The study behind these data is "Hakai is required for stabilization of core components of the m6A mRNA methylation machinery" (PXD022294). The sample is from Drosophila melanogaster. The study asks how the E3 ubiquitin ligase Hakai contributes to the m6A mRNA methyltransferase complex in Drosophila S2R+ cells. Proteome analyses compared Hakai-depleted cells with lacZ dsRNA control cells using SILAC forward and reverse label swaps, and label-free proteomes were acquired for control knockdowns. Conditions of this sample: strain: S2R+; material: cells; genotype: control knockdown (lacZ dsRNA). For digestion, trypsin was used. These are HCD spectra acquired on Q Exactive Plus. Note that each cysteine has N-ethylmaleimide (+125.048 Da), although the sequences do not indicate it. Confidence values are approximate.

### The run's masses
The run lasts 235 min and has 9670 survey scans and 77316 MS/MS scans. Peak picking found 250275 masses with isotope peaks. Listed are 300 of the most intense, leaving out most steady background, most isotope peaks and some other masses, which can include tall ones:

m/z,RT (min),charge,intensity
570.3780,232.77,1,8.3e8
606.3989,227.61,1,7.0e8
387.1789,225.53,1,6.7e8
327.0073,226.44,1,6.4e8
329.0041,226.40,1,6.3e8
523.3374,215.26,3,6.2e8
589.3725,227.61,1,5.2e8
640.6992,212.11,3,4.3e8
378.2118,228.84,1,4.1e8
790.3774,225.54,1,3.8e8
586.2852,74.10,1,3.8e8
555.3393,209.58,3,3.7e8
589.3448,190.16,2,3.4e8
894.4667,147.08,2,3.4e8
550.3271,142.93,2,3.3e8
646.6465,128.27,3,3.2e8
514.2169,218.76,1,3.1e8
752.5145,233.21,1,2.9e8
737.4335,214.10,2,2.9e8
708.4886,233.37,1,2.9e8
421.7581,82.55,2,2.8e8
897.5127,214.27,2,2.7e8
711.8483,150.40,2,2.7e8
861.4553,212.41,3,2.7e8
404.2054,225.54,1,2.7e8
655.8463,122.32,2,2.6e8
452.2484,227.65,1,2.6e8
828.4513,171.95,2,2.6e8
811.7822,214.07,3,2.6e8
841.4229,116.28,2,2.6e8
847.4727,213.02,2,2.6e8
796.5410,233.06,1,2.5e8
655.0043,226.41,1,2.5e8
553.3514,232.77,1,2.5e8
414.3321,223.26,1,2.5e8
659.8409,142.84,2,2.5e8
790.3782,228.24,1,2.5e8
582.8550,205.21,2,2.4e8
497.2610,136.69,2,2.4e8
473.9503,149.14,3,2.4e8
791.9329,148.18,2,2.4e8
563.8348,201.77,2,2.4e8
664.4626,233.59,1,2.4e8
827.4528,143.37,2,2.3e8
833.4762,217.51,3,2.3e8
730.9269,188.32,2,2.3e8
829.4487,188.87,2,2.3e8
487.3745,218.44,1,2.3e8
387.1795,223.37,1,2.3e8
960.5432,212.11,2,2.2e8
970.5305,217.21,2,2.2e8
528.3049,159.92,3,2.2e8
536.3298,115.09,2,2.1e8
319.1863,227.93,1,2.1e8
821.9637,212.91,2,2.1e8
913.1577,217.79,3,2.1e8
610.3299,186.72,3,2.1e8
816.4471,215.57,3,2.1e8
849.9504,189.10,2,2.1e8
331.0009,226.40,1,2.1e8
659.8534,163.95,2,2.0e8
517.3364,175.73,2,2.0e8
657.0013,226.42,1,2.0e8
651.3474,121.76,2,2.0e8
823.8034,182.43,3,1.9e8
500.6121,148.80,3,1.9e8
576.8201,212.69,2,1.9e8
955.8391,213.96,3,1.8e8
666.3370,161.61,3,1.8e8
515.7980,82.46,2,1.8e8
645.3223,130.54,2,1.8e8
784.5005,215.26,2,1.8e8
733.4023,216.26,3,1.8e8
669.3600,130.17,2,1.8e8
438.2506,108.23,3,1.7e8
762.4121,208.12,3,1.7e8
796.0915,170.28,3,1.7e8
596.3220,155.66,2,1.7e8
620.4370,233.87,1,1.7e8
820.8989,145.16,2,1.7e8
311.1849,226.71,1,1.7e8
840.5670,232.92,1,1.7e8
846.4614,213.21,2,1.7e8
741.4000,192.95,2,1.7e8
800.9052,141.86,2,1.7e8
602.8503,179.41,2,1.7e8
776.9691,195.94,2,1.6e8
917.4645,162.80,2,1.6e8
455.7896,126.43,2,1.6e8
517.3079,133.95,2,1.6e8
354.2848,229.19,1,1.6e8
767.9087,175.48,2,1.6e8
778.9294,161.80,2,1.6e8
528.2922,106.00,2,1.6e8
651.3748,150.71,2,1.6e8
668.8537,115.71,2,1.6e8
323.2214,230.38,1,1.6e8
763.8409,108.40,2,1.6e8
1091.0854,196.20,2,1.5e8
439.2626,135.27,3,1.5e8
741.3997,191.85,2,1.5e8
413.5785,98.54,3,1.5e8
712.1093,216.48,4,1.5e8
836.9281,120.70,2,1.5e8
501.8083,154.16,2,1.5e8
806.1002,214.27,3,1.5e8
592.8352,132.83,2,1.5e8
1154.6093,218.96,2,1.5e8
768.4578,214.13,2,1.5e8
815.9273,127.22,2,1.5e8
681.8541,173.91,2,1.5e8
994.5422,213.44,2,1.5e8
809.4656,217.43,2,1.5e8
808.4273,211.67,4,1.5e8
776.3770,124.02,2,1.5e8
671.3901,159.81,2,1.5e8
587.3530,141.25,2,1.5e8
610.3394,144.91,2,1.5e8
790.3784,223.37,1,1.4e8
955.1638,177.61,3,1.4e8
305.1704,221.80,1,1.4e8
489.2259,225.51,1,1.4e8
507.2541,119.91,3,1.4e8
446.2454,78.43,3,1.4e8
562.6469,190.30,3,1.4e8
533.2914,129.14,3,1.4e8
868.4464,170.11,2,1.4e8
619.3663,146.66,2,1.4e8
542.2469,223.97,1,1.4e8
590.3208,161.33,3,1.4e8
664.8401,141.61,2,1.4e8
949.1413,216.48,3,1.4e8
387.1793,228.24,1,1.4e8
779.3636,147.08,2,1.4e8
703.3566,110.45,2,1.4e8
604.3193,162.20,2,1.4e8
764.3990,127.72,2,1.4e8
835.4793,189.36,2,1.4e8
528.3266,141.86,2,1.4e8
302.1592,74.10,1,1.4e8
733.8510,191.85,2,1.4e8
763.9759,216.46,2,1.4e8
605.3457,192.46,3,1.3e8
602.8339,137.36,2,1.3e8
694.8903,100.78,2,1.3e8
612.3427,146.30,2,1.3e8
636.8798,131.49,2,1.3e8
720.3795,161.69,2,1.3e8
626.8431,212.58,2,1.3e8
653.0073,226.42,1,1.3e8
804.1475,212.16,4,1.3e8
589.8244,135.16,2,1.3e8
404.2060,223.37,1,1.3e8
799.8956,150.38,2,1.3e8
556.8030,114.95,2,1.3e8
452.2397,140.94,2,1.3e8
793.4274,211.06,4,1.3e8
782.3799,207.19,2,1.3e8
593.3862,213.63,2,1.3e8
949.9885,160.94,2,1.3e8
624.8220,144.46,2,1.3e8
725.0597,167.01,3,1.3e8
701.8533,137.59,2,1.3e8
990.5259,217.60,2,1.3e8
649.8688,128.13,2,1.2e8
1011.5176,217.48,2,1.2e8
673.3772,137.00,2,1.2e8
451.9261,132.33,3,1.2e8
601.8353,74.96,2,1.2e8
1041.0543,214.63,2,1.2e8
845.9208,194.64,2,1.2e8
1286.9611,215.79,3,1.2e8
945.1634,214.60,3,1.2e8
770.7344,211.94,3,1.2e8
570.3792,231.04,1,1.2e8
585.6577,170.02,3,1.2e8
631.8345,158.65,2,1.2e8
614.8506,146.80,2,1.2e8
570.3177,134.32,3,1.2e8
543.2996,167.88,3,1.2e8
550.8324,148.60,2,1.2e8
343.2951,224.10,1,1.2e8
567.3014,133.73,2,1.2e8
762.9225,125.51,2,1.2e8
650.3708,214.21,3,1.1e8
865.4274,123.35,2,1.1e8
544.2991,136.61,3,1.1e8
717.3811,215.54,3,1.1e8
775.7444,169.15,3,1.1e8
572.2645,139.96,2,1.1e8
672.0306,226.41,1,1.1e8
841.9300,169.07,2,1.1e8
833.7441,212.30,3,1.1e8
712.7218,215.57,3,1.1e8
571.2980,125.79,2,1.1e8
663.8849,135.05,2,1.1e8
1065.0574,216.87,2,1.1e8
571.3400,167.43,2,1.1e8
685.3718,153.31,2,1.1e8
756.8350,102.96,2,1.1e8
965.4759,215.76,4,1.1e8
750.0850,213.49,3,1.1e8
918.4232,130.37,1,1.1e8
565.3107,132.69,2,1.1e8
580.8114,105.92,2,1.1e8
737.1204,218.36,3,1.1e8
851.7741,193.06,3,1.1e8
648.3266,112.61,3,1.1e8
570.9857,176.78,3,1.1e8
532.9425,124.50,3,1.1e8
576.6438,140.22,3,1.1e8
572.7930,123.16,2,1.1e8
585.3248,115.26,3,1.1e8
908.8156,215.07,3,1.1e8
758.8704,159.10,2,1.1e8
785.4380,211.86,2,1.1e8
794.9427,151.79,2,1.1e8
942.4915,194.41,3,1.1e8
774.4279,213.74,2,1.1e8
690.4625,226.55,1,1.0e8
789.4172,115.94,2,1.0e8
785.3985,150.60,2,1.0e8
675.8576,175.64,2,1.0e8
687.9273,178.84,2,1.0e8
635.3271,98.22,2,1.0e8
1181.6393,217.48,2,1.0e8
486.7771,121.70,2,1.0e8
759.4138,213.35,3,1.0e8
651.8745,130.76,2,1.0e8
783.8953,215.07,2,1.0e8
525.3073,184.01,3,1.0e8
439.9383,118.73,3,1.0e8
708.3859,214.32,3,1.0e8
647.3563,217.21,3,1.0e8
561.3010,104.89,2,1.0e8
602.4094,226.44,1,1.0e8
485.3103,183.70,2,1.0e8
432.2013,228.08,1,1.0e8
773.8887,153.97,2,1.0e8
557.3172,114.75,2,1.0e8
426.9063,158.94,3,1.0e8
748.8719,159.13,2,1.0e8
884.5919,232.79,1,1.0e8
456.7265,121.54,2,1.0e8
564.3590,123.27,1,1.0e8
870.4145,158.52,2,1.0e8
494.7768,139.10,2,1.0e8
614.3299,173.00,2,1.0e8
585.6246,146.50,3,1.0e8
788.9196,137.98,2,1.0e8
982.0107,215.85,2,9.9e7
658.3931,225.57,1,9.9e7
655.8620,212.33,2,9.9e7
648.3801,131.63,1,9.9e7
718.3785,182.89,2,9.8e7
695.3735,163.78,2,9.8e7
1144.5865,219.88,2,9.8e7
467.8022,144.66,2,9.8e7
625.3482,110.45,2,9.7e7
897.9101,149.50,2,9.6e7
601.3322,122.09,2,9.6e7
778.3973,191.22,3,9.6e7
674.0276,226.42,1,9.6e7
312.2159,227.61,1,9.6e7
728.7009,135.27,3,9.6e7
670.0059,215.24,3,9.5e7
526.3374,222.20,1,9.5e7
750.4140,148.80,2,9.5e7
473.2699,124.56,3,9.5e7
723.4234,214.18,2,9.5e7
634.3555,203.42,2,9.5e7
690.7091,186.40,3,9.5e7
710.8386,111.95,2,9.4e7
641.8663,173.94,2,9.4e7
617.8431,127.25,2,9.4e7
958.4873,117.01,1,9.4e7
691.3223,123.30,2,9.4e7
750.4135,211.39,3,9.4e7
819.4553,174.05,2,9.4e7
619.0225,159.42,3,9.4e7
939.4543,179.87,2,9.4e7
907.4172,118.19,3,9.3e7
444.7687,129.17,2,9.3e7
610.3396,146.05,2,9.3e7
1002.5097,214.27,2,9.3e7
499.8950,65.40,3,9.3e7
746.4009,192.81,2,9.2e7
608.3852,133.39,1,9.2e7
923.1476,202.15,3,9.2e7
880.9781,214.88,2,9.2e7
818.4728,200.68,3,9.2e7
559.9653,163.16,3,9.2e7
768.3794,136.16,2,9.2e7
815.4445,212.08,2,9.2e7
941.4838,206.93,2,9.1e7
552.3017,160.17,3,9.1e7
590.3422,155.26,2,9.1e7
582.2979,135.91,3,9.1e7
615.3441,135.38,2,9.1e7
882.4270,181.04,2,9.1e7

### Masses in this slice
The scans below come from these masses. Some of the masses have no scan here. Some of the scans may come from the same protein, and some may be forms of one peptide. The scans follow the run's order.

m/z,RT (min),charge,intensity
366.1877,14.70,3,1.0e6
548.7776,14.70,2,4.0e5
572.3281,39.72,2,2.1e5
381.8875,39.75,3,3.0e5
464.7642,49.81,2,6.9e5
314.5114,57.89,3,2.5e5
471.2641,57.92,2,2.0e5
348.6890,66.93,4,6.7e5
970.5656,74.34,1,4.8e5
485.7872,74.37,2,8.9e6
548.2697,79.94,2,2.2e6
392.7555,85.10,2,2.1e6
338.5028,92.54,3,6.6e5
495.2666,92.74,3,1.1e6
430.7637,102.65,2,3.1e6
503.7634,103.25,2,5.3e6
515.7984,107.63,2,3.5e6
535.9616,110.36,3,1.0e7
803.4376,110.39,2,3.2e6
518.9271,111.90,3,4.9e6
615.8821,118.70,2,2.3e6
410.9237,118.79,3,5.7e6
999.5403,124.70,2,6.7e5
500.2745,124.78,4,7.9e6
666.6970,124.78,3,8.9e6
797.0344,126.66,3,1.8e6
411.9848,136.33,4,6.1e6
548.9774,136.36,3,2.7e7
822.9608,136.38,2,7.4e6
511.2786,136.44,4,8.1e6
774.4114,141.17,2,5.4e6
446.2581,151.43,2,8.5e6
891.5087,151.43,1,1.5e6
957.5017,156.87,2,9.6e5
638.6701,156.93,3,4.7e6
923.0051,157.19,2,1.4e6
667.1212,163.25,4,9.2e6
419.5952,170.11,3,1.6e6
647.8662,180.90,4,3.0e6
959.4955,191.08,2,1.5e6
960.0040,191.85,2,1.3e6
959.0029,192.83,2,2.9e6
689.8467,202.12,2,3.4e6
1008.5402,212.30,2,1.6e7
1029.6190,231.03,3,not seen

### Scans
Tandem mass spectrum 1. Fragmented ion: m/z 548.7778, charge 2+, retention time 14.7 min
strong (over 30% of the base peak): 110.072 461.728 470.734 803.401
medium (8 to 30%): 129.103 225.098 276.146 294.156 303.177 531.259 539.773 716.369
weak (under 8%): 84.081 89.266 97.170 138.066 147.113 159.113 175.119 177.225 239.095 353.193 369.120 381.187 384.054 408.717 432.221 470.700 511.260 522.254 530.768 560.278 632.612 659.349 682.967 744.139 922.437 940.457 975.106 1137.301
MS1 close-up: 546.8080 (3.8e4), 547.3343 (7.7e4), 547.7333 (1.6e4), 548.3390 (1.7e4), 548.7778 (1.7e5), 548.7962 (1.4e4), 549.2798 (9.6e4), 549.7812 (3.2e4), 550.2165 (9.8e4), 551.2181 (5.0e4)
Interpreted peaks: H immonium (110.072), a2 (129.103), y1 (175.119), internal HS (225.098), b3-H2O (276.146), b3 (294.156), y3 (303.177), a4 (353.193), b4 (381.187), y4 (432.221), y9²⁺ (470.734), y10-H2O²⁺ (511.260), precursor-H2O²⁺ (539.773), y5 (560.278), y6 (659.349), y7 (716.369), y8 (803.401), b10 (922.437), y9 (940.457)
Ranking: {"GVHSGVQEGAR": 0.99}
Protein: Trifunctional purine biosynthetic protein adenosine-3 (Gart, P00967)

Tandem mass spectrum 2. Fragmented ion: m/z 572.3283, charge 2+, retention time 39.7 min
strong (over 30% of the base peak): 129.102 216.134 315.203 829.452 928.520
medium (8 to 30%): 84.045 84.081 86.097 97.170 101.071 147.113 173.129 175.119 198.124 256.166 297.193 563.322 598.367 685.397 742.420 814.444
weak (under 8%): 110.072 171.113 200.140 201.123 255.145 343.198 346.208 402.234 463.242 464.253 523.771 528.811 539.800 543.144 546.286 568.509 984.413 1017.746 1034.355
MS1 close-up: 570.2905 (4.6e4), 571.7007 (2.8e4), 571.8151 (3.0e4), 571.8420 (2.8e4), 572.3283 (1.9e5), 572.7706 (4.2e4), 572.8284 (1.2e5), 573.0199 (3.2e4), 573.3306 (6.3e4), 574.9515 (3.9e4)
Interpreted peaks: Q-NH3 immonium (84.045), K-NH3 immonium (84.081), Q immonium (101.071), y1 (175.119), b2-H2O (198.124), b2 (216.134), b3-H2O (297.193), b3 (315.203), b4 (402.234), y10²⁺ (528.811), b6 (546.286), precursor-H2O²⁺ (563.322), y5 (598.367), y6 (685.397), y8 (829.452), y9 (928.520)
Ranking: {"SKVSGSPVQVR": 0.99}
Protein: Trifunctional purine biosynthetic protein adenosine-3 (Gart, P00967)

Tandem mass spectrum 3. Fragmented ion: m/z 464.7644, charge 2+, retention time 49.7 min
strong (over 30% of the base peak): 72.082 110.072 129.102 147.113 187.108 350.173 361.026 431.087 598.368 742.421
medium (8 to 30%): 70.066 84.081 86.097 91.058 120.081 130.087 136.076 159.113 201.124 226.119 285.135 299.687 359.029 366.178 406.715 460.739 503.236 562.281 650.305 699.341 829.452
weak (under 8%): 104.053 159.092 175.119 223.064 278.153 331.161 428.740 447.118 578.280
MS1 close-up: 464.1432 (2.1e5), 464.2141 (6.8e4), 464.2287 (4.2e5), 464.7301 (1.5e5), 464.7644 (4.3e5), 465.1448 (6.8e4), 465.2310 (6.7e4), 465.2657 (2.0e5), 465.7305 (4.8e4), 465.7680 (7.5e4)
Compared with scan 2, this peptide measures about 215.13 Da lighter. Recurring here: that scan's y1, y5 and y8. Moved by the same mass: scan 2's b4 to 187.108 (b2 here), b6 to 331.161 (b4 here).
Interpreted peaks: P immonium (70.066), V immonium (72.082), a2 (159.113), y1 (175.119), b2 (187.108), b3-H2O (226.119), y5²⁺ (299.687), b4 (331.161), y8-NH3²⁺ (406.715), y5 (598.368), y7 (742.421), y8 (829.452)
Ranking: {"VSGSPVQVR": 0.99}
Protein: Trifunctional purine biosynthetic protein adenosine-3 (Gart, P00967)

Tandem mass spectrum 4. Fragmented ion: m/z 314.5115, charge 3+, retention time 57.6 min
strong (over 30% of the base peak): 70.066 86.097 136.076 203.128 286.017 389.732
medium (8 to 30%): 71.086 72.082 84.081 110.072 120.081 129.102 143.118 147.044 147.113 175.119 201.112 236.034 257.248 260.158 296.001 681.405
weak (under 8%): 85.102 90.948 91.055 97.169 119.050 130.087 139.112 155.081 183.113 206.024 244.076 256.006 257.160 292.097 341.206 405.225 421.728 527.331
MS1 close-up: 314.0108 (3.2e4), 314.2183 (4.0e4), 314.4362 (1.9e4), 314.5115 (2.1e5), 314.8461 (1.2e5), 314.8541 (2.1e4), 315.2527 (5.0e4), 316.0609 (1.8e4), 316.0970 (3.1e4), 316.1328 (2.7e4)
Interpreted peaks: P immonium (70.066), V immonium (72.082), K-NH3 immonium (84.081), L/I immonium (86.097), H immonium (110.072), y1-H2O (129.102), y1-NH3 (130.087), Y immonium (136.076), y1 (147.113), internal PG (155.081), y2-H2O (257.160), y7³⁺ (260.158), y6²⁺ (341.206), y7²⁺ (389.732), internal PGLH (405.225), y6 (681.405)
Ranking: {"YPGLHVQK": 0.90}
Protein: Trifunctional purine biosynthetic protein adenosine-3 (Gart, P00967)

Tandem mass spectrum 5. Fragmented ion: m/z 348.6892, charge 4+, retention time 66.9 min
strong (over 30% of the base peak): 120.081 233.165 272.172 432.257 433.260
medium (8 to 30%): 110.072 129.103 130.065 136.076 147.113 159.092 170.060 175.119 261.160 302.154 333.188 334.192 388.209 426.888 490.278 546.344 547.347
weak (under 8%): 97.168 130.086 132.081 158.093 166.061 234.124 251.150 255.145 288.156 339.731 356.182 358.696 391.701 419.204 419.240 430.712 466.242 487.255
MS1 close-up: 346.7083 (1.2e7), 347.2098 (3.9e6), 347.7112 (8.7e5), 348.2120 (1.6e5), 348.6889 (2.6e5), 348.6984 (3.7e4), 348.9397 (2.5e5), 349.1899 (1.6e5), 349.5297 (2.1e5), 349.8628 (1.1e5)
Interpreted peaks: H immonium (110.072), F immonium (120.081), y1-NH3 (158.093), W immonium (159.092), y1 (175.119), b2 (251.150), y2-NH3 (255.145), y2 (272.172), b6²⁺ (358.696), y3 (419.240), y10³⁺ (426.888), b4-NH3 (433.260), internal HKAE (466.242), b8²⁺ (487.255), y4 (490.278)
Ranking: {"IHKAEHWAFPR": 0.99}
Protein: Trifunctional purine biosynthetic protein adenosine-3 (Gart, P00967)

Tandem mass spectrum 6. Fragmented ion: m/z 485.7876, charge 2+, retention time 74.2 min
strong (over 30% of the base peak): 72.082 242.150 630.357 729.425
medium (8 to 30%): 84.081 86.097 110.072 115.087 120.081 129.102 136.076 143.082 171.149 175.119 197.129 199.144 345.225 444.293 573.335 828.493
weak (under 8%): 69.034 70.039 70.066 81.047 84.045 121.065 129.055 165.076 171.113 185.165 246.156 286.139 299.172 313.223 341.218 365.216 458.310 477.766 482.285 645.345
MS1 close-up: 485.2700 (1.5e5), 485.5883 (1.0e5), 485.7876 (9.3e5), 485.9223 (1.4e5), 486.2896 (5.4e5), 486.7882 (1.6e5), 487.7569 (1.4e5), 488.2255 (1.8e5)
Interpreted peaks: V immonium (72.082), E-H2O immonium (84.045), a2 (115.087), b2 (143.082), internal AV (171.113), internal VV-CO (171.149), y1 (175.119), internal VV (199.144), b3 (242.150), y2 (246.156), internal VGE (286.139), a4 (313.223), b4 (341.218), y3 (345.225), y7²⁺ (365.216), y4 (444.293), y5 (573.335), y6 (630.357), y7 (729.425), y8 (828.493)
Ranking: {"AAVVGEVVAR": 0.99}
Protein: Trifunctional purine biosynthetic protein adenosine-3 (Gart, P00967)

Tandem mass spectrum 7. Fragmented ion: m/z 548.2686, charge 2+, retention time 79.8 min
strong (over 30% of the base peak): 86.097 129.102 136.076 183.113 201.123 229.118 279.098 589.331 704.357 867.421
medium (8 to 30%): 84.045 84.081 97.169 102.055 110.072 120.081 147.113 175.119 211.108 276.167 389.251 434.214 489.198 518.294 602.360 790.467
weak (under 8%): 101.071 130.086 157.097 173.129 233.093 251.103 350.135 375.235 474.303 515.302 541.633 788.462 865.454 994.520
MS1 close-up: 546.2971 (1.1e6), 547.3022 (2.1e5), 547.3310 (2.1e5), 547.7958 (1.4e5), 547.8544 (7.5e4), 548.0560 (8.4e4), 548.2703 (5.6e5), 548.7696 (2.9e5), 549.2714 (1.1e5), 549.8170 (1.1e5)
Interpreted peaks: E-H2O immonium (84.045), L/I immonium (86.097), a1 (102.055), Y immonium (136.076), y1 (175.119), a2 (201.123), b2-H2O (211.108), b2 (229.118), internal YD-CO (251.103), y2 (276.167), internal YD (279.098), internal YDA (350.135), y3 (389.251), y7²⁺ (434.214), b4-H2O (489.198), y4 (518.294), y5 (589.331), y6 (704.357), y7 (867.421)
Ranking: {"EVYDAELTR": 0.99}
Protein: Trifunctional purine biosynthetic protein adenosine-3 (Gart, P00967)

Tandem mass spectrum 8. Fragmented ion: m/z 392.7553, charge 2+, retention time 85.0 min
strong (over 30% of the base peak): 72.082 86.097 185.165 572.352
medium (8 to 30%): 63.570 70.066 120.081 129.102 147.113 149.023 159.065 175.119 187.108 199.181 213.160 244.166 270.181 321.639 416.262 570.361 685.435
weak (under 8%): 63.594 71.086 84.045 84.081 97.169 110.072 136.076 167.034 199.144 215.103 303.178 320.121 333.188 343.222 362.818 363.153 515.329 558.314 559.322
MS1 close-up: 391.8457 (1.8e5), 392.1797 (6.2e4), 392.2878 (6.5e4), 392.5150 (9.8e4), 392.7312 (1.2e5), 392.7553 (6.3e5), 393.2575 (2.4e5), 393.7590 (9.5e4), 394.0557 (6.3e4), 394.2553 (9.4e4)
Interpreted peaks: V immonium (72.082), Q-NH3 immonium (84.045), L/I immonium (86.097), y1 (175.119), a2 (185.165), b2 (213.160), b3 (270.181), y2 (303.178), y6²⁺ (343.222), y3 (416.262), y4 (515.329), y5 (572.352), y6 (685.435)
Ranking: {"VLGVLQR": 0.99}
Protein: Trifunctional purine biosynthetic protein adenosine-3 (Gart, P00967)

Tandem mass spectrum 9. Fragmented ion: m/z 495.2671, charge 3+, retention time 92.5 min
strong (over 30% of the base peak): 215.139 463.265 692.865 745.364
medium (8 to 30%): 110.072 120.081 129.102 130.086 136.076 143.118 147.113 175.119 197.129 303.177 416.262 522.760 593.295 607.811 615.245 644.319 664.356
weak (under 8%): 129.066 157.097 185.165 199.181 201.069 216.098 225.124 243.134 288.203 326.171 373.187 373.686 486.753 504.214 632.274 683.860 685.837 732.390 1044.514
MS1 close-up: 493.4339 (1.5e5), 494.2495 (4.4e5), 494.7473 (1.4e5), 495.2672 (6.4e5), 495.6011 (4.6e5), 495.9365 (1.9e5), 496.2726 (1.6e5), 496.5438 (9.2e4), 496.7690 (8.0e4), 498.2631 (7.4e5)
Interpreted peaks: H immonium (110.072), F immonium (120.081), a2 (129.102), y1-NH3 (130.086), y1 (147.113), b2 (157.097), y9²⁺ (522.760), y5 (593.295), y11²⁺ (607.811), y12²⁺ (664.356), y13-H2O²⁺ (683.860), y13²⁺ (692.865), y9 (1044.514)
Ranking: {"VGLGLHDKAPFSDK": 0.90}
Protein: Trifunctional purine biosynthetic protein adenosine-3 (Gart, P00967)

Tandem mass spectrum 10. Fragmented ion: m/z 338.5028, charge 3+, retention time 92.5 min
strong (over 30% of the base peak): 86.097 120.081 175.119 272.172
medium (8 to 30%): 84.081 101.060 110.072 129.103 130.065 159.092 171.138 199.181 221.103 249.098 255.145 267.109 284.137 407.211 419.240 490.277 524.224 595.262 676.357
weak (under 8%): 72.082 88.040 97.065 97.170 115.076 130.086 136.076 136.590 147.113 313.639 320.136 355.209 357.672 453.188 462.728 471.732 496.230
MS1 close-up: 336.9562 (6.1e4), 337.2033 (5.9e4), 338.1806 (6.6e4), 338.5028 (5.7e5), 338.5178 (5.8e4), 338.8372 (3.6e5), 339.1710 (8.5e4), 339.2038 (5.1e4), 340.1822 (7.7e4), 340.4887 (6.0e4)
Against scan 5, the neutral mass is about 378.24 Da lighter. Shared peaks include scan 5's y1, y2, y3 and y4.
Interpreted peaks: H immonium (110.072), F immonium (120.081), y2²⁺ (136.590), W immonium (159.092), y1 (175.119), internal EH-H2O (249.098), y2-NH3 (255.145), internal EH (267.109), y2 (272.172), b3-H2O (320.136), y6²⁺ (407.211), y3 (419.240), internal EHW (453.188), y7-H2O²⁺ (462.728), y7²⁺ (471.732), y4 (490.277), a4 (496.230), b4 (524.224), b5 (595.262), y5 (676.357)
Ranking: {"AEHWAFPR": 0.99}
Protein: Trifunctional purine biosynthetic protein adenosine-3 (Gart, P00967)

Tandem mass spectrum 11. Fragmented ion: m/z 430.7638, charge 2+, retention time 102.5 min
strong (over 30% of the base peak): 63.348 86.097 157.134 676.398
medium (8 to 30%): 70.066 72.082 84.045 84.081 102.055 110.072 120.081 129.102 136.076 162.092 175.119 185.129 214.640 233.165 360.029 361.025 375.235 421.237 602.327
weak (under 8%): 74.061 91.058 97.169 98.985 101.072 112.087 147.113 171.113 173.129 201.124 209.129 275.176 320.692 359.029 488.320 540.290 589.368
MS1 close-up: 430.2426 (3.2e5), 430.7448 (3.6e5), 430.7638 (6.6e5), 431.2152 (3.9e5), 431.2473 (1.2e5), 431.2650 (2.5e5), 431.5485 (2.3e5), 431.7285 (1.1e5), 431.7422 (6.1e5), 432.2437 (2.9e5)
Interpreted peaks: T immonium (74.061), L/I immonium (86.097), R-NH3 immonium (112.087), a2 (157.134), internal LS-CO (173.129), y1 (175.119), b2 (185.129), internal LS (201.124), y3 (375.235), y4 (488.320), y5 (589.368), y6 (676.398)
Ranking: {"ALSTLLSR": 0.90}
Protein: Trifunctional purine biosynthetic protein adenosine-3 (Gart, P00967)

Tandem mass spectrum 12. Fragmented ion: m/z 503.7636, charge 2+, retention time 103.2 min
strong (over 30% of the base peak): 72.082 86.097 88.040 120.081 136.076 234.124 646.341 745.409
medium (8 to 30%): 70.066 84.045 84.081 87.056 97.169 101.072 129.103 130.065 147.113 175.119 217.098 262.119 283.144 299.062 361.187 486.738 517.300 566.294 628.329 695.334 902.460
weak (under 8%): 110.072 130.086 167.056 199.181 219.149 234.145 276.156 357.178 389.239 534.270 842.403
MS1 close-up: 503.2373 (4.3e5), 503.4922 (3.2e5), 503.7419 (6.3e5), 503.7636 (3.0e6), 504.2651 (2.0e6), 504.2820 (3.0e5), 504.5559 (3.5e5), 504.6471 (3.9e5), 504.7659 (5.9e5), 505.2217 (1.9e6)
Interpreted peaks: V immonium (72.082), E-H2O immonium (84.045), K-NH3 immonium (84.081), L/I immonium (86.097), a1 (87.056), Q immonium (101.072), F immonium (120.081), y1-H2O (129.103), y1-NH3 (130.086), y1 (147.113), a2 (234.124), b2 (262.119), y2 (276.156), internal VEQ (357.178), b3 (361.187), y3 (389.239), y4 (517.300), y5-H2O (628.329), y5 (646.341), y6 (745.409), b7-H2O (842.403)
Ranking: {"NFVEQLEK": 0.99}
Protein: Trifunctional purine biosynthetic protein adenosine-3 (Gart, P00967)

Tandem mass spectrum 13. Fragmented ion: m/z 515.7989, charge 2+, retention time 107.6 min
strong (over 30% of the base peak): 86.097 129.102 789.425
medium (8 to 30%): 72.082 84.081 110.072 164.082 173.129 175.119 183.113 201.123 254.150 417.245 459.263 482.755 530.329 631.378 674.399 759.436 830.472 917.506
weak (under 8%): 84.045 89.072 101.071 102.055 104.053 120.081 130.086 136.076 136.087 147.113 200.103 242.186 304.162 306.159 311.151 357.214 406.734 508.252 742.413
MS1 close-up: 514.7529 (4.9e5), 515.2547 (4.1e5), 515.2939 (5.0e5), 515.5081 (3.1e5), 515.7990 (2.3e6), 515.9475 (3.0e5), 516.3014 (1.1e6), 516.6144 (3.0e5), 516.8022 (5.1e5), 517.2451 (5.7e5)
Interpreted peaks: E-H2O immonium (84.045), L/I immonium (86.097), Q immonium (101.071), E immonium (102.055), a2 (173.129), y1 (175.119), b2-H2O (183.113), internal AQ (200.103), b2 (201.123), b3-H2O (254.150), y2 (304.162), y7-H2O²⁺ (406.734), y3 (417.245), y4 (530.329), y5 (631.378), y6-NH3 (742.413), y6 (759.436), y7 (830.472), y8 (917.506)
Ranking: {"LSAQTILER": 0.99}
Protein: Trifunctional purine biosynthetic protein adenosine-3 (Gart, P00967)

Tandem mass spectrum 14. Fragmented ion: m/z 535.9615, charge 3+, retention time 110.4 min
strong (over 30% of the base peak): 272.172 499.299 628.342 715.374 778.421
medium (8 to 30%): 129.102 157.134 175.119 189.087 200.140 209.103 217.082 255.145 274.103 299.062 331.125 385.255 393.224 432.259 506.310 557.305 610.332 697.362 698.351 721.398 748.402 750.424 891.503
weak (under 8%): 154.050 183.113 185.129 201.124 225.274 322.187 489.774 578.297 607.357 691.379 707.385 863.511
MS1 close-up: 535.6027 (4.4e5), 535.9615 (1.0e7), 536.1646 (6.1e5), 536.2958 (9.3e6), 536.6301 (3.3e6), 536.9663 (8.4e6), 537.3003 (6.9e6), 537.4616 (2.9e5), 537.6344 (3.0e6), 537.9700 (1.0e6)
Interpreted peaks: a2 (157.134), y1 (175.119), internal LS-H2O (183.113), b2 (185.129), internal SE-CO (189.087), internal LS (201.124), internal AH (209.103), internal SE (217.082), y2-NH3 (255.145), y2 (272.172), internal LAH (322.187), internal SEN (331.125), y3 (385.255), b4 (393.224), b11²⁺ (489.774), y4 (499.299), b5 (506.310), b6 (607.357), y5-H2O (610.332), y5 (628.342), y6-H2O (697.362), y6-NH3 (698.351), y6 (715.374), b8 (721.398), a9 (750.424), b9 (778.421), a10 (863.511), b10 (891.503)
Ranking: {"ALAHITGGGLSENIPR": 0.99}
Protein: Trifunctional purine biosynthetic protein adenosine-3 (Gart, P00967)

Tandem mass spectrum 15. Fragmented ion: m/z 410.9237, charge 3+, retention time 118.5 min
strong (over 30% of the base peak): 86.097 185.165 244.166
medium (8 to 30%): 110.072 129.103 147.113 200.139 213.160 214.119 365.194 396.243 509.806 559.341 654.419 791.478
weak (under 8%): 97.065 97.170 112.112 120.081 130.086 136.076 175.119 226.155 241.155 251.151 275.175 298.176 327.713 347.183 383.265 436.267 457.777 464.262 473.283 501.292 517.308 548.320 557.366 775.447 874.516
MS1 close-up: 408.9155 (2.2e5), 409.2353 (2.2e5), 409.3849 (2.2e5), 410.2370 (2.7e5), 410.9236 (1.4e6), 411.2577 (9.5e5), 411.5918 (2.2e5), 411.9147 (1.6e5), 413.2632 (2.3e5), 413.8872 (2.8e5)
Interpreted peaks: L/I immonium (86.097), H immonium (110.072), y1-H2O (129.103), y1-NH3 (130.086), y1 (147.113), a2 (185.165), b2 (213.160), internal VN (214.119), y2-H2O (226.155), y2 (244.166), internal IH (251.151), internal PSL (298.176), y6²⁺ (327.713), internal NIH (365.194), y7²⁺ (396.243), internal VNIH (464.262), y9-NH3²⁺ (501.292), y9²⁺ (509.806), y5 (557.366), y10²⁺ (559.341), y6 (654.419), y7 (791.478), b8 (874.516)
Ranking: {"LVNIHPSLLPK": 0.99}
Protein: Trifunctional purine biosynthetic protein adenosine-3 (Gart, P00967)

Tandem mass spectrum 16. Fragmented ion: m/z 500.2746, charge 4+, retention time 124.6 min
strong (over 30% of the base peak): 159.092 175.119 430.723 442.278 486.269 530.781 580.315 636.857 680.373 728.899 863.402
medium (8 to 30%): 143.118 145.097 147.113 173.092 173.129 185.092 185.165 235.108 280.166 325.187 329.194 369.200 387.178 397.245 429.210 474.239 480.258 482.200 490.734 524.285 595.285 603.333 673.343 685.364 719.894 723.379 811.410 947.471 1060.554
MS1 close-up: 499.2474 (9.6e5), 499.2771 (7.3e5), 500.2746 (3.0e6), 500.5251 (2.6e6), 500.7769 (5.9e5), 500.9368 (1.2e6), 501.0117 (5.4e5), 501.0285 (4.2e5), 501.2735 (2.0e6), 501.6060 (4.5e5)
Interpreted peaks: a2 (145.097), b2 (173.092), y1 (175.119), internal PS (185.092), internal PSLV (397.245), b5 (429.210), y7²⁺ (430.723), y8²⁺ (474.239), y4 (480.258), y13³⁺ (486.269), b6-H2O (524.285), y9²⁺ (530.781), y10²⁺ (580.315), y5 (595.285), y11²⁺ (636.857), y12²⁺ (680.373), y13-H2O²⁺ (719.894), y6 (723.379), y13²⁺ (728.899), y8 (947.471), y9 (1060.554)
Ranking: {"ATQAGIPSLVISHKDFASR": 0.99}
Protein: Trifunctional purine biosynthetic protein adenosine-3 (Gart, P00967)

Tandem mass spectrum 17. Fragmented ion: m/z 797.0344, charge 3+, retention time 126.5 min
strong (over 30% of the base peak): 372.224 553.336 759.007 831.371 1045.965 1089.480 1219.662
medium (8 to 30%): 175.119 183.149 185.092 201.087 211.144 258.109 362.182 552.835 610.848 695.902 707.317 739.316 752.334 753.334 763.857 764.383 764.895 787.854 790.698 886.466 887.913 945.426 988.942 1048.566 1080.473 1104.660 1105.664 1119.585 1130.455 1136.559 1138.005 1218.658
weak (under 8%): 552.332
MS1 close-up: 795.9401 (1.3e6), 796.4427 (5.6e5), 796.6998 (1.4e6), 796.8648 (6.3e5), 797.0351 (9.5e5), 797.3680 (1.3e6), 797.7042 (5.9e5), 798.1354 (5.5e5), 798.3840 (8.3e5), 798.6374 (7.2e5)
Interpreted peaks: y1 (175.119), a2 (183.149), b2 (211.144), y12²⁺ (752.334), y20³⁺ (759.007), y13²⁺ (787.854), precursor-H2O³⁺ (790.698), y14²⁺ (831.371), y15²⁺ (887.913), y16²⁺ (945.426), y17²⁺ (988.942), y18²⁺ (1045.965), y19-H2O²⁺ (1080.473), y19²⁺ (1089.480), y20²⁺ (1138.005)
Ranking: {"LPSNSDLSAPREECFENAAGR picked at isotope +1": 0.99}
Protein: Trifunctional purine biosynthetic protein adenosine-3 (Gart, P00967)

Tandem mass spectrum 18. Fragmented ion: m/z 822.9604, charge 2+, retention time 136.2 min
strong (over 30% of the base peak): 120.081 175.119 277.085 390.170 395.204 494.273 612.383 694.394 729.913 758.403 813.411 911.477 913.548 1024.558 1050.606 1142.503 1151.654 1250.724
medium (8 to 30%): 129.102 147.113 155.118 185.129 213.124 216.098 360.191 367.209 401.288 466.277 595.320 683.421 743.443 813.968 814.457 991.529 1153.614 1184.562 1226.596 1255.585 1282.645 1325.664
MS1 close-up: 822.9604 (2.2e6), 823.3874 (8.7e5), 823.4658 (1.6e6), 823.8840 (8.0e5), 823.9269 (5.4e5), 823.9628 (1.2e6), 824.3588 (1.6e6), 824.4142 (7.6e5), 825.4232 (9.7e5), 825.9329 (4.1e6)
Interpreted peaks: y1 (175.119), a4 (367.209), b4 (395.204), y3 (401.288), a5 (466.277), b5 (494.273), b6 (595.320), y12²⁺ (694.394), y13²⁺ (729.913), y6 (743.443), precursor-NH3²⁺ (814.457), y8 (913.548), y9 (1050.606), y10 (1151.654), y11 (1250.724)
Ranking: {"SVAHVTHGLLNDILR": 0.99}
Protein: Trifunctional purine biosynthetic protein adenosine-3 (Gart, P00967)

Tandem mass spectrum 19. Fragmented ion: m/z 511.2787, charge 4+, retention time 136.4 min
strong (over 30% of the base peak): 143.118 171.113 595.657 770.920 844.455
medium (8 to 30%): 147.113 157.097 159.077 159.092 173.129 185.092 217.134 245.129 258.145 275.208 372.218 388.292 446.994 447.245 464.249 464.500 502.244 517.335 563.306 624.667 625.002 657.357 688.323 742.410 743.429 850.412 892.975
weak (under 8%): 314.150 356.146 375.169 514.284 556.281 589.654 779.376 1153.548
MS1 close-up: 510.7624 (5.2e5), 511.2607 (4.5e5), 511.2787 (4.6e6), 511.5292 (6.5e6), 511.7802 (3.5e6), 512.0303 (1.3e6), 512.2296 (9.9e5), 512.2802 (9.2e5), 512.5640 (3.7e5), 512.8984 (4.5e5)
Interpreted peaks: a2 (143.118), y1 (147.113), internal SP-CO (157.097), internal AS (159.077), b2 (171.113), internal SP (185.092), internal PF-CO (217.134), internal PF (245.129), b3 (258.145), y2 (275.208), internal PEE (356.146), y6²⁺ (372.218), y3 (388.292), y16⁴⁺ (446.994), y16⁴⁺ isotope (447.245), y14³⁺ (514.284), y4 (517.335), y15³⁺ (563.306), y16³⁺ (595.657), y17³⁺ (624.667), y17³⁺ isotope (625.002), y11²⁺ (657.357), y13²⁺ (742.410), y6 (743.429), y14²⁺ (770.920), y15²⁺ (844.455), y16²⁺ (892.975)
Ranking: {"VASPFGGLGDRELPEELKK": 0.99}
Protein: Trifunctional purine biosynthetic protein adenosine-3 (Gart, P00967)

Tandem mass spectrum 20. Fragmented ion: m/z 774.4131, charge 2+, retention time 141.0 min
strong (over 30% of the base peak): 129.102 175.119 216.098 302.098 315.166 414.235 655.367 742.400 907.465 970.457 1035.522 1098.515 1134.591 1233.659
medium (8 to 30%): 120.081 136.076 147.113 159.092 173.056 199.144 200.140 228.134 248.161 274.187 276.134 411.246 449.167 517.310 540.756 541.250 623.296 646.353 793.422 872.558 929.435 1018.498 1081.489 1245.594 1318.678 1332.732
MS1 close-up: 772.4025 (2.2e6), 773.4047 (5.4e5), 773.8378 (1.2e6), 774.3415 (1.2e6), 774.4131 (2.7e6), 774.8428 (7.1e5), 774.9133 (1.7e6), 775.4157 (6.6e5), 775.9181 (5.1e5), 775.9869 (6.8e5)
Interpreted peaks: F immonium (120.081), y1 (175.119), internal VV (199.144), internal QV-CO (200.140), b2 (216.098), internal QV (228.134), b3 (315.166), b4 (414.235), y5 (517.310), y6 (646.353), y7 (793.422), y8 (907.465), y9-NH3 (1018.498), y9 (1035.522), y10 (1134.591), y11 (1233.659), y12 (1332.732)
Ranking: {"SQVVVQNFEASLAR": 0.99}
Protein: Trifunctional purine biosynthetic protein adenosine-3 (Gart, P00967)
Another precursor seems to contribute: DGEFQCSPFHVR, charge 2, m/z 773.84; its peaks: b2 (173.056), y2 (274.187), b3 (302.098), y3 (411.246), b4 (449.167), y5 (655.367), y6 (742.400), y7 (970.457), y8 (1098.515)

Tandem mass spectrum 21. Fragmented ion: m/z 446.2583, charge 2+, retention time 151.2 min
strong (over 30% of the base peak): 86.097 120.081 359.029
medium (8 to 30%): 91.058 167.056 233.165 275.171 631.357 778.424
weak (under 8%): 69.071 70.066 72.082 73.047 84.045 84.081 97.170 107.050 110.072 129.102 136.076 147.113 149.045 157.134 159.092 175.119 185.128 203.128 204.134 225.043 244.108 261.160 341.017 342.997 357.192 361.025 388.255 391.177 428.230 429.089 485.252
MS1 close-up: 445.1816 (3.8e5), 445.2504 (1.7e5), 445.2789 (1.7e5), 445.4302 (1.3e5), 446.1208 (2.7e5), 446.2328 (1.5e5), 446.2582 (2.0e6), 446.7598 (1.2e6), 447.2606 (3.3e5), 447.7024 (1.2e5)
Interpreted peaks: K-NH3 immonium (84.081), L/I immonium (86.097), F immonium (120.081), y1-H2O (129.102), y1 (147.113), internal LA-CO (157.134), W immonium (159.092), internal LA (185.128), y2 (204.134), a2 (233.165), internal GW (244.108), b2 (261.160), y3 (275.171), internal GWL (357.192), y4 (388.255), internal FGW (391.177), internal GWLA (428.230), y6 (631.357), y7 (778.424)
Ranking: {"IFGWLAGK": 0.99}
Protein: Trifunctional purine biosynthetic protein adenosine-3 (Gart, P00967)

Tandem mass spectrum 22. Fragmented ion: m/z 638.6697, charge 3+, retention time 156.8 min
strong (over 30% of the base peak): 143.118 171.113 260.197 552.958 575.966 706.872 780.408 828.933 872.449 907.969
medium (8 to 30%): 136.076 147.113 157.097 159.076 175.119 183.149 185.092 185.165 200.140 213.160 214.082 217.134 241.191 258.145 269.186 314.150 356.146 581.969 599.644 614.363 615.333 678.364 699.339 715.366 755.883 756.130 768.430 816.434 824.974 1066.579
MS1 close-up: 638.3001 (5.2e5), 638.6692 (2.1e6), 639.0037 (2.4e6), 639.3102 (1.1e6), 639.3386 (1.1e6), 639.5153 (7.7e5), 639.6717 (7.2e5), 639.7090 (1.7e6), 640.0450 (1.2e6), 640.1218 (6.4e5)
Against scan 19, this peptide measures about 128.10 Da lighter. Shared peaks include scan 19's b2, b3 and y1. Moved by the same mass, divided by the ion's charge: scan 19's y3 to 260.197 (y2 here), y6 to 615.333 (y5 here), y13²⁺ to 678.364 (y12²⁺ here), y14²⁺ to 706.872 (y13²⁺ here), y15²⁺ to 780.408 (y14²⁺ here).
Interpreted peaks: a2 (143.118), y1 (147.113), internal SP-CO (157.097), internal AS (159.076), b2 (171.113), internal SP (185.092), b3 (258.145), y2 (260.197), internal PEE (356.146), y15³⁺ (552.958), y16³⁺ (581.969), y5 (615.333), y12²⁺ (678.364), y13²⁺ (706.872), y14²⁺ (780.408), y15²⁺ (828.933), y16²⁺ (872.449), y17²⁺ (907.969)
Ranking: {"VASPFGGLGDRELPEELK": 0.99}
Protein: Trifunctional purine biosynthetic protein adenosine-3 (Gart, P00967)

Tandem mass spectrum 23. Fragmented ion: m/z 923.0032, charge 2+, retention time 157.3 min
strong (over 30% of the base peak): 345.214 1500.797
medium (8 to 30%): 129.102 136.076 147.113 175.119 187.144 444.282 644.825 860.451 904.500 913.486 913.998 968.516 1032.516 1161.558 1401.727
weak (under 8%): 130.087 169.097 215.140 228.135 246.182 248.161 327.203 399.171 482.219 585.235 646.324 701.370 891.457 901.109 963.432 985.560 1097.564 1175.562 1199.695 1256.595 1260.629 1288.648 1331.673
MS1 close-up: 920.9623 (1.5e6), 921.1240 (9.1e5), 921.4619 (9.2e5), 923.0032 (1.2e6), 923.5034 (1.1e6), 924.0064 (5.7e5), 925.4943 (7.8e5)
Interpreted peaks: y1-H2O (129.102), y1-NH3 (130.087), y1 (147.113), b2 (169.097), internal TL-CO (187.144), internal TL (215.140), y2 (248.161), y3-H2O (327.203), y3 (345.214), y4 (444.282), b12²⁺ (644.825), b6 (646.324), b13²⁺ (701.370), b8 (860.451), precursor-H2O²⁺ (913.998), y9 (985.560), b11 (1175.562), y11 (1199.695), b12 (1288.648), b13 (1401.727), b14 (1500.797)
Ranking: {"APFSDKTLGEELLVPTK": 0.99}
Protein: Trifunctional purine biosynthetic protein adenosine-3 (Gart, P00967)

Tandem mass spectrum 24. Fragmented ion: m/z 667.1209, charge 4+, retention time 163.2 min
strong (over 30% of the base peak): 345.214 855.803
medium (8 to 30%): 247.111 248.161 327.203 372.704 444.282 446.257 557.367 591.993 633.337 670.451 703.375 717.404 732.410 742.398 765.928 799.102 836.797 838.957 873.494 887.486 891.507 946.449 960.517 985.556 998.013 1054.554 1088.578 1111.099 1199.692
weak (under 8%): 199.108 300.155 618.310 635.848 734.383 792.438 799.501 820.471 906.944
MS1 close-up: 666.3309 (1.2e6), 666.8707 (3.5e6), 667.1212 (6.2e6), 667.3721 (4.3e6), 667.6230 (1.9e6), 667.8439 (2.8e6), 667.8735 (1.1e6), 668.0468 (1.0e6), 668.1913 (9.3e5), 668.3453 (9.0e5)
Interpreted peaks: internal PT (199.108), y2 (248.161), internal LGE (300.155), b4 (327.203), y3 (345.214), y4 (444.282), b9²⁺ (446.257), y5 (557.367), y16³⁺ (591.993), y6 (670.451), b20³⁺ (703.375), y20³⁺ (742.398), y22³⁺ (799.102), y7 (799.501), b8 (820.471), y23³⁺ (836.797), y15²⁺ (838.957), y24³⁺ (855.803), b9-H2O (873.494), y16²⁺ (887.486), b9 (891.507), y9 (985.556), b19²⁺ (998.013), b20²⁺ (1054.554), b21²⁺ (1111.099), y11 (1199.692)
Ranking: {"VGLGLHDKAPFSDKTLGEELLVPTK picked at isotope +1": 0.99}
Protein: Trifunctional purine biosynthetic protein adenosine-3 (Gart, P00967)

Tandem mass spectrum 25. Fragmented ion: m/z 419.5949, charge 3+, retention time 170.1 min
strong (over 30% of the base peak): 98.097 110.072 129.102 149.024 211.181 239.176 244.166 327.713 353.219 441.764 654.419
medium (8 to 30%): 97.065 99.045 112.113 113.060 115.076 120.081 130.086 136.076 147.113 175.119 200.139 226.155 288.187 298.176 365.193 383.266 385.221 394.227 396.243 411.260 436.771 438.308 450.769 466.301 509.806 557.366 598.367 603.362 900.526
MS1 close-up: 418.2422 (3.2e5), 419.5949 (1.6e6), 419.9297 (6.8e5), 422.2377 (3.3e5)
Against scan 15, this peptide measures about 26.01 Da heavier. Shared peaks include that scan's y1, y2, y5, y6, y6²⁺, y7²⁺ and y9²⁺. Shifted by that mass: that scan's b2 to 239.176, b8 to 900.526.
Interpreted peaks: H immonium (110.072), a1 (112.113), y1-H2O (129.102), y1-NH3 (130.086), y1 (147.113), a2 (211.181), y2-H2O (226.155), b2 (239.176), y2 (244.166), internal PSL (298.176), y6²⁺ (327.713), b3 (353.219), internal NIH (365.193), b7-H2O²⁺ (385.221), b7²⁺ (394.227), y7²⁺ (396.243), internal PSLL (411.260), a4 (438.308), b8-H2O²⁺ (441.764), b8²⁺ (450.769), b4 (466.301), y9²⁺ (509.806), y5 (557.366), b5 (603.362), y6 (654.419), b8 (900.526)
Ranking: {"[Delta:H(2)C(2)]-LVNIHPSLLPK": 0.90}
Protein: Trifunctional purine biosynthetic protein adenosine-3 (Gart, P00967)

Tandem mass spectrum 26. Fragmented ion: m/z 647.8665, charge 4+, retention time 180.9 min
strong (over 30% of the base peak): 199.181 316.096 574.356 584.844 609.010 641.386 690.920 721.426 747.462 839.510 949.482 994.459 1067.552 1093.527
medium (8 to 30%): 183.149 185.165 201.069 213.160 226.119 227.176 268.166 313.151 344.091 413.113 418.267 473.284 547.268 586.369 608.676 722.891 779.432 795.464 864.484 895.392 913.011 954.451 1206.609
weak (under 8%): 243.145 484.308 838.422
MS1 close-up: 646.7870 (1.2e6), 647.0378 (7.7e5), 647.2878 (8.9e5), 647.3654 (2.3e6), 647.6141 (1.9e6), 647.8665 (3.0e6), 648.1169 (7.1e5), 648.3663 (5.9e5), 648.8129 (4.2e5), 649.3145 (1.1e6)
Interpreted peaks: internal VL-CO (185.165), internal VL (213.160), internal NK (243.145), y4 (473.284), y9²⁺ (484.308), b11²⁺ (547.268), y11²⁺ (584.844), y5 (586.369), y12²⁺ (641.386), y13²⁺ (690.920), y14²⁺ (747.462), y23³⁺ (795.464), y8 (839.510), b9 (895.392), b10 (994.459), b11 (1093.527), b12 (1206.609)
Ranking: {"DSAQGIHADVVLVISNKPGVLGLQR picked at isotope +2": 0.90}
Protein: Trifunctional purine biosynthetic protein adenosine-3 (Gart, P00967)

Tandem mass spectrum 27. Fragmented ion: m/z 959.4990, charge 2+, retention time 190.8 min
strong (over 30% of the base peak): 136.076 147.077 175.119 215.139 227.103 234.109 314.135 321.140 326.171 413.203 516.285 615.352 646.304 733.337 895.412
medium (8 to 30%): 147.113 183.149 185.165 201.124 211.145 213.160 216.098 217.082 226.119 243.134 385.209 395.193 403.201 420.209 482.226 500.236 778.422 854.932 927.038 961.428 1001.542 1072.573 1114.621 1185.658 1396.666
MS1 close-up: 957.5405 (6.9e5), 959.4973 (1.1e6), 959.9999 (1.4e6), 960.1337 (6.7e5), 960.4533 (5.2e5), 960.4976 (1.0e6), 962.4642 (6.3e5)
Interpreted peaks: y1 (147.077), internal LV-CO (185.165), internal IS (201.124), internal LV (213.160), y2-H2O (216.098), y2-NH3 (217.082), internal PE (227.103), y2 (234.109), internal SPE (314.135), y3 (321.140), internal PEV (326.171), internal LVN[Deamidated]G (385.209), b4 (403.201), internal SPEV (413.203), y4 (420.209), internal PEVSS (500.236), b5 (516.285), b6 (615.352), y6 (646.304), y7 (733.337), b11 (1072.573), b12 (1185.658)
Ranking: {"ALAM[Oxidation]LVN[Deamidated]GTALISPEVSSQ": 0.90}
Protein: Trifunctional purine biosynthetic protein adenosine-3 (Gart, P00967)

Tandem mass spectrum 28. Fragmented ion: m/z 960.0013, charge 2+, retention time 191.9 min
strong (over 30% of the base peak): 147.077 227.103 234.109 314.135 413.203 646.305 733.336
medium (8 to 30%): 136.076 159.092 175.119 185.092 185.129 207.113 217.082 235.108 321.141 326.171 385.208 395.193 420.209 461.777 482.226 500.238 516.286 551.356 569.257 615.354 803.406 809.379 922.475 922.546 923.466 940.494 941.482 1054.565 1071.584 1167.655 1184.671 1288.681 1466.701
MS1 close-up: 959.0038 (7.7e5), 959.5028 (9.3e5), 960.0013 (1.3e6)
Interpreted peaks: y1 (147.077), internal SP (185.092), b2 (185.129), y2-NH3 (217.082), internal PE (227.103), y2 (234.109), internal SPE (314.135), y3 (321.141), internal PEV (326.171), internal SPEV (413.203), y4 (420.209), internal PEVSS (500.238), b5 (516.286), b6-CH4SO (551.356), b6 (615.354), y6 (646.305), y7 (733.336), b10-H2O (940.494), b10-NH3 (941.482), b11-NH3 (1054.565), b11 (1071.584), b12-NH3 (1167.655), b12 (1184.671)
Ranking: {"ALAM[Oxidation]LVNGTALISPEVSSQ picked at isotope +2": 0.90}
Protein: Trifunctional purine biosynthetic protein adenosine-3 (Gart, P00967)

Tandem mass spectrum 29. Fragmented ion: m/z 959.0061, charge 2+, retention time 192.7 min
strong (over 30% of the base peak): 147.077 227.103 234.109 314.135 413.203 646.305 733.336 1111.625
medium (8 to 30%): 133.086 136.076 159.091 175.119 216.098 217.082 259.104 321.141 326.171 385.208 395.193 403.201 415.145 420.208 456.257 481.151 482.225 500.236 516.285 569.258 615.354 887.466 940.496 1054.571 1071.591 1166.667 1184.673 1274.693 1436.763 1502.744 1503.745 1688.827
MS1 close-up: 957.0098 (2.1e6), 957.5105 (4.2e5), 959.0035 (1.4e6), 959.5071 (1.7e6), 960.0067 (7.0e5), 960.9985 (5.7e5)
Compared with scan 27, the neutral mass is about 0.99 Da lighter. Shared peaks include scan 27's b5, b6, y1, y2, y3, y4, y6 and y7. Shifted by that mass: that scan's b11 to 1071.591, b12 to 1184.673.
Interpreted peaks: y1 (147.077), y2-H2O (216.098), y2-NH3 (217.082), internal PE (227.103), y2 (234.109), internal SPE (314.135), y3 (321.141), internal PEV (326.171), b4 (403.201), internal SPEV (413.203), y4 (420.208), internal PEVSS (500.236), b5 (516.285), b6 (615.354), y6 (646.305), y7 (733.336), b9 (887.466), b10-H2O (940.496), b11-NH3 (1054.571), b11 (1071.591), b12-H2O (1166.667), b12 (1184.673)
Ranking: {"ALAM[Oxidation]LVNGTALISPEVSSQ": 0.99}
Protein: Trifunctional purine biosynthetic protein adenosine-3 (Gart, P00967)

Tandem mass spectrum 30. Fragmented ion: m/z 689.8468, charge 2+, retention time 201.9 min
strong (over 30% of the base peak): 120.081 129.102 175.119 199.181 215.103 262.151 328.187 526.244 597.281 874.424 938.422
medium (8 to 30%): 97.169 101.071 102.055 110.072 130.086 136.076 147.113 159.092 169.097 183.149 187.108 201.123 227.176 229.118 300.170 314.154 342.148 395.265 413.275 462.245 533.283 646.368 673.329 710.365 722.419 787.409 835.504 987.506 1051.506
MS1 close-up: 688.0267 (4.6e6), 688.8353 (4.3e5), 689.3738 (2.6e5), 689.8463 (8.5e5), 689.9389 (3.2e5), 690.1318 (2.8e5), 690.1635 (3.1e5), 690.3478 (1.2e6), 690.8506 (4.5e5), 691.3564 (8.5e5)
Interpreted peaks: F immonium (120.081), y1 (175.119), a2 (187.108), internal LI-CO (199.181), internal DL-CO (201.123), b2 (215.103), internal LI (227.176), internal DL (229.118), internal IC-CO (314.154), b3 (328.187), internal IC (342.148), y4-CH4SO (462.245), y4 (526.244), y5-CH4SO (533.283), y5 (597.281), y6-CH4SO (646.368), y6 (710.365), y7-CH4SO (874.424), y7 (938.422), y8-CH4SO (987.506), y8 (1051.506)
Ranking: {"VDLICLAGFM[Oxidation]R": 0.99}
Protein: Trifunctional purine biosynthetic protein adenosine-3 (Gart, P00967)

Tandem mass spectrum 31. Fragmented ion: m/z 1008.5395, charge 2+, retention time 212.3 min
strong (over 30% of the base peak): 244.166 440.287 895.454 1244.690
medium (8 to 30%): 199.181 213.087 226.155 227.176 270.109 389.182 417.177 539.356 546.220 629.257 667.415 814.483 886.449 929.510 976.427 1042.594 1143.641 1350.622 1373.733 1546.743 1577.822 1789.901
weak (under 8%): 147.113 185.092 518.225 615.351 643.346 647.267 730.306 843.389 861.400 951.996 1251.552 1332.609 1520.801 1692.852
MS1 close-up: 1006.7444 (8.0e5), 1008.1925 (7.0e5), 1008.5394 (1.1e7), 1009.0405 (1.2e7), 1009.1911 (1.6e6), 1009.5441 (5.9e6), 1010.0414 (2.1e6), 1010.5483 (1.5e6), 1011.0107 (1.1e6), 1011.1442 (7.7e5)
Interpreted peaks: y1 (147.113), internal PD-CO (185.092), a2 (199.181), internal PD (213.087), y2-H2O (226.155), b2 (227.176), y2 (244.166), internal PDG (270.109), internal PDGF (417.177), y4 (440.287), y5 (539.356), internal PDGFE (546.220), a6 (615.351), b6 (643.346), internal PDGFET (647.267), y7 (667.415), y8 (814.483), y17-H2O²⁺ (886.449), y17²⁺ (895.454), y9 (929.510), y18²⁺ (951.996), y10 (1042.594), y11 (1143.641), y12 (1244.690), y13 (1373.733), y14 (1520.801), y15 (1577.822), y16 (1692.852), y17 (1789.901)
Ranking: {"LLPDGFETTLDFGAVPVPK": 0.99}
Protein: Trifunctional purine biosynthetic protein adenosine-3 (Gart, P00967)

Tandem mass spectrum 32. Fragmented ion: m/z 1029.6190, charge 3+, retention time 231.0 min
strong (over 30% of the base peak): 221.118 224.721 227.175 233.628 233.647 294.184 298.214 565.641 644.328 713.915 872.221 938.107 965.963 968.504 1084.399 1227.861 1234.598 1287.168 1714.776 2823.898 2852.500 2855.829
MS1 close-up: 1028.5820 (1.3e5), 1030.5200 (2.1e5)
Interpreted peaks: no assignments
Ranking: unassigned

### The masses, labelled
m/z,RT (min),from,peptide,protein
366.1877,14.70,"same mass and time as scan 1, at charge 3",GVHSGVQEGAR,Gart
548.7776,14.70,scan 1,GVHSGVQEGAR,Gart
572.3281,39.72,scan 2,SKVSGSPVQVR,Gart
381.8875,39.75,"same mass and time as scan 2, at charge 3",SKVSGSPVQVR,Gart
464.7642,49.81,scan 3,VSGSPVQVR,Gart
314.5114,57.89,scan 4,YPGLHVQK,Gart
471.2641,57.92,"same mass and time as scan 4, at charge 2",YPGLHVQK,Gart
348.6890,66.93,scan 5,IHKAEHWAFPR,Gart
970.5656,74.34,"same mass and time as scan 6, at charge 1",AAVVGEVVAR,Gart
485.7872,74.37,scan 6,AAVVGEVVAR,Gart
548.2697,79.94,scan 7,EVYDAELTR,Gart
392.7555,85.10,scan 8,VLGVLQR,Gart
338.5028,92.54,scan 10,AEHWAFPR,Gart
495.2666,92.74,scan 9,VGLGLHDKAPFSDK,Gart
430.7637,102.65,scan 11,ALSTLLSR,Gart
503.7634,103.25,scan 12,NFVEQLEK,Gart
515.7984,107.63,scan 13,LSAQTILER,Gart
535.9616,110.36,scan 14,ALAHITGGGLSENIPR,Gart
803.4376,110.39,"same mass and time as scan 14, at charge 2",ALAHITGGGLSENIPR,Gart
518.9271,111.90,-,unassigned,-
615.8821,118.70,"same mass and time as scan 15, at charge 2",LVNIHPSLLPK,Gart
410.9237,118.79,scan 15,LVNIHPSLLPK,Gart
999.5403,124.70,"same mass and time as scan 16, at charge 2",ATQAGIPSLVISHKDFASR,Gart
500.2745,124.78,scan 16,ATQAGIPSLVISHKDFASR,Gart
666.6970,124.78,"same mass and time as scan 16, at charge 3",ATQAGIPSLVISHKDFASR,Gart
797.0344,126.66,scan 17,LPSNSDLSAPREECFENAAGR picked at isotope +1,Gart
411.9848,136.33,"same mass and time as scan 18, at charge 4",SVAHVTHGLLNDILR,Gart
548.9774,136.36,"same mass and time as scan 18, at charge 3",SVAHVTHGLLNDILR,Gart
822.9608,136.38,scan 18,SVAHVTHGLLNDILR,Gart
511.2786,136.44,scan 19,VASPFGGLGDRELPEELKK,Gart
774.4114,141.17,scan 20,SQVVVQNFEASLAR,Gart
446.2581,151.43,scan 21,IFGWLAGK,Gart
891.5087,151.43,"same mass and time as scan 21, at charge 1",IFGWLAGK,Gart
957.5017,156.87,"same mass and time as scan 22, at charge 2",VASPFGGLGDRELPEELK,Gart
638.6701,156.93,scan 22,VASPFGGLGDRELPEELK,Gart
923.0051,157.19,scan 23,APFSDKTLGEELLVPTK,Gart
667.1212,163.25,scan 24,VGLGLHDKAPFSDKTLGEELLVPTK picked at isotope +1,Gart
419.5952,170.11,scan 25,[Delta:H(2)C(2)]-LVNIHPSLLPK,Gart
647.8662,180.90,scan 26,DSAQGIHADVVLVISNKPGVLGLQR picked at isotope +2,Gart
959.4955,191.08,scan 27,ALAM[Oxidation]LVN[Deamidated]GTALISPEVSSQ,Gart
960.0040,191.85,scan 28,ALAM[Oxidation]LVNGTALISPEVSSQ picked at isotope +2,Gart
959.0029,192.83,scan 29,ALAM[Oxidation]LVNGTALISPEVSSQ,Gart
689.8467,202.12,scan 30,VDLICLAGFM[Oxidation]R,Gart
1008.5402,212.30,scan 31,LLPDGFETTLDFGAVPVPK,Gart
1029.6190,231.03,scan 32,unassigned,-

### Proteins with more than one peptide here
- Scans 1, 2, 3, 4, 5, 6, 7, 8, 9, 10, 11, 12, 13, 14, 15, 16, 17, 18, 19, 20, 21, 22, 23, 24, 25, 26, 27, 28, 29, 30 and 31: 28 peptides of Trifunctional purine biosynthetic protein adenosine-3 (Gart, P00967). These scans cover residues 687-728, 731-739, 766-772, 774-832, 907-917, 991-1015, 1020-1027, 1034-1049, 1116-1125, 1131-1144, 1176-1228, 1235-1245, 1259-1277 and 1324-1353 of its 1353 residues.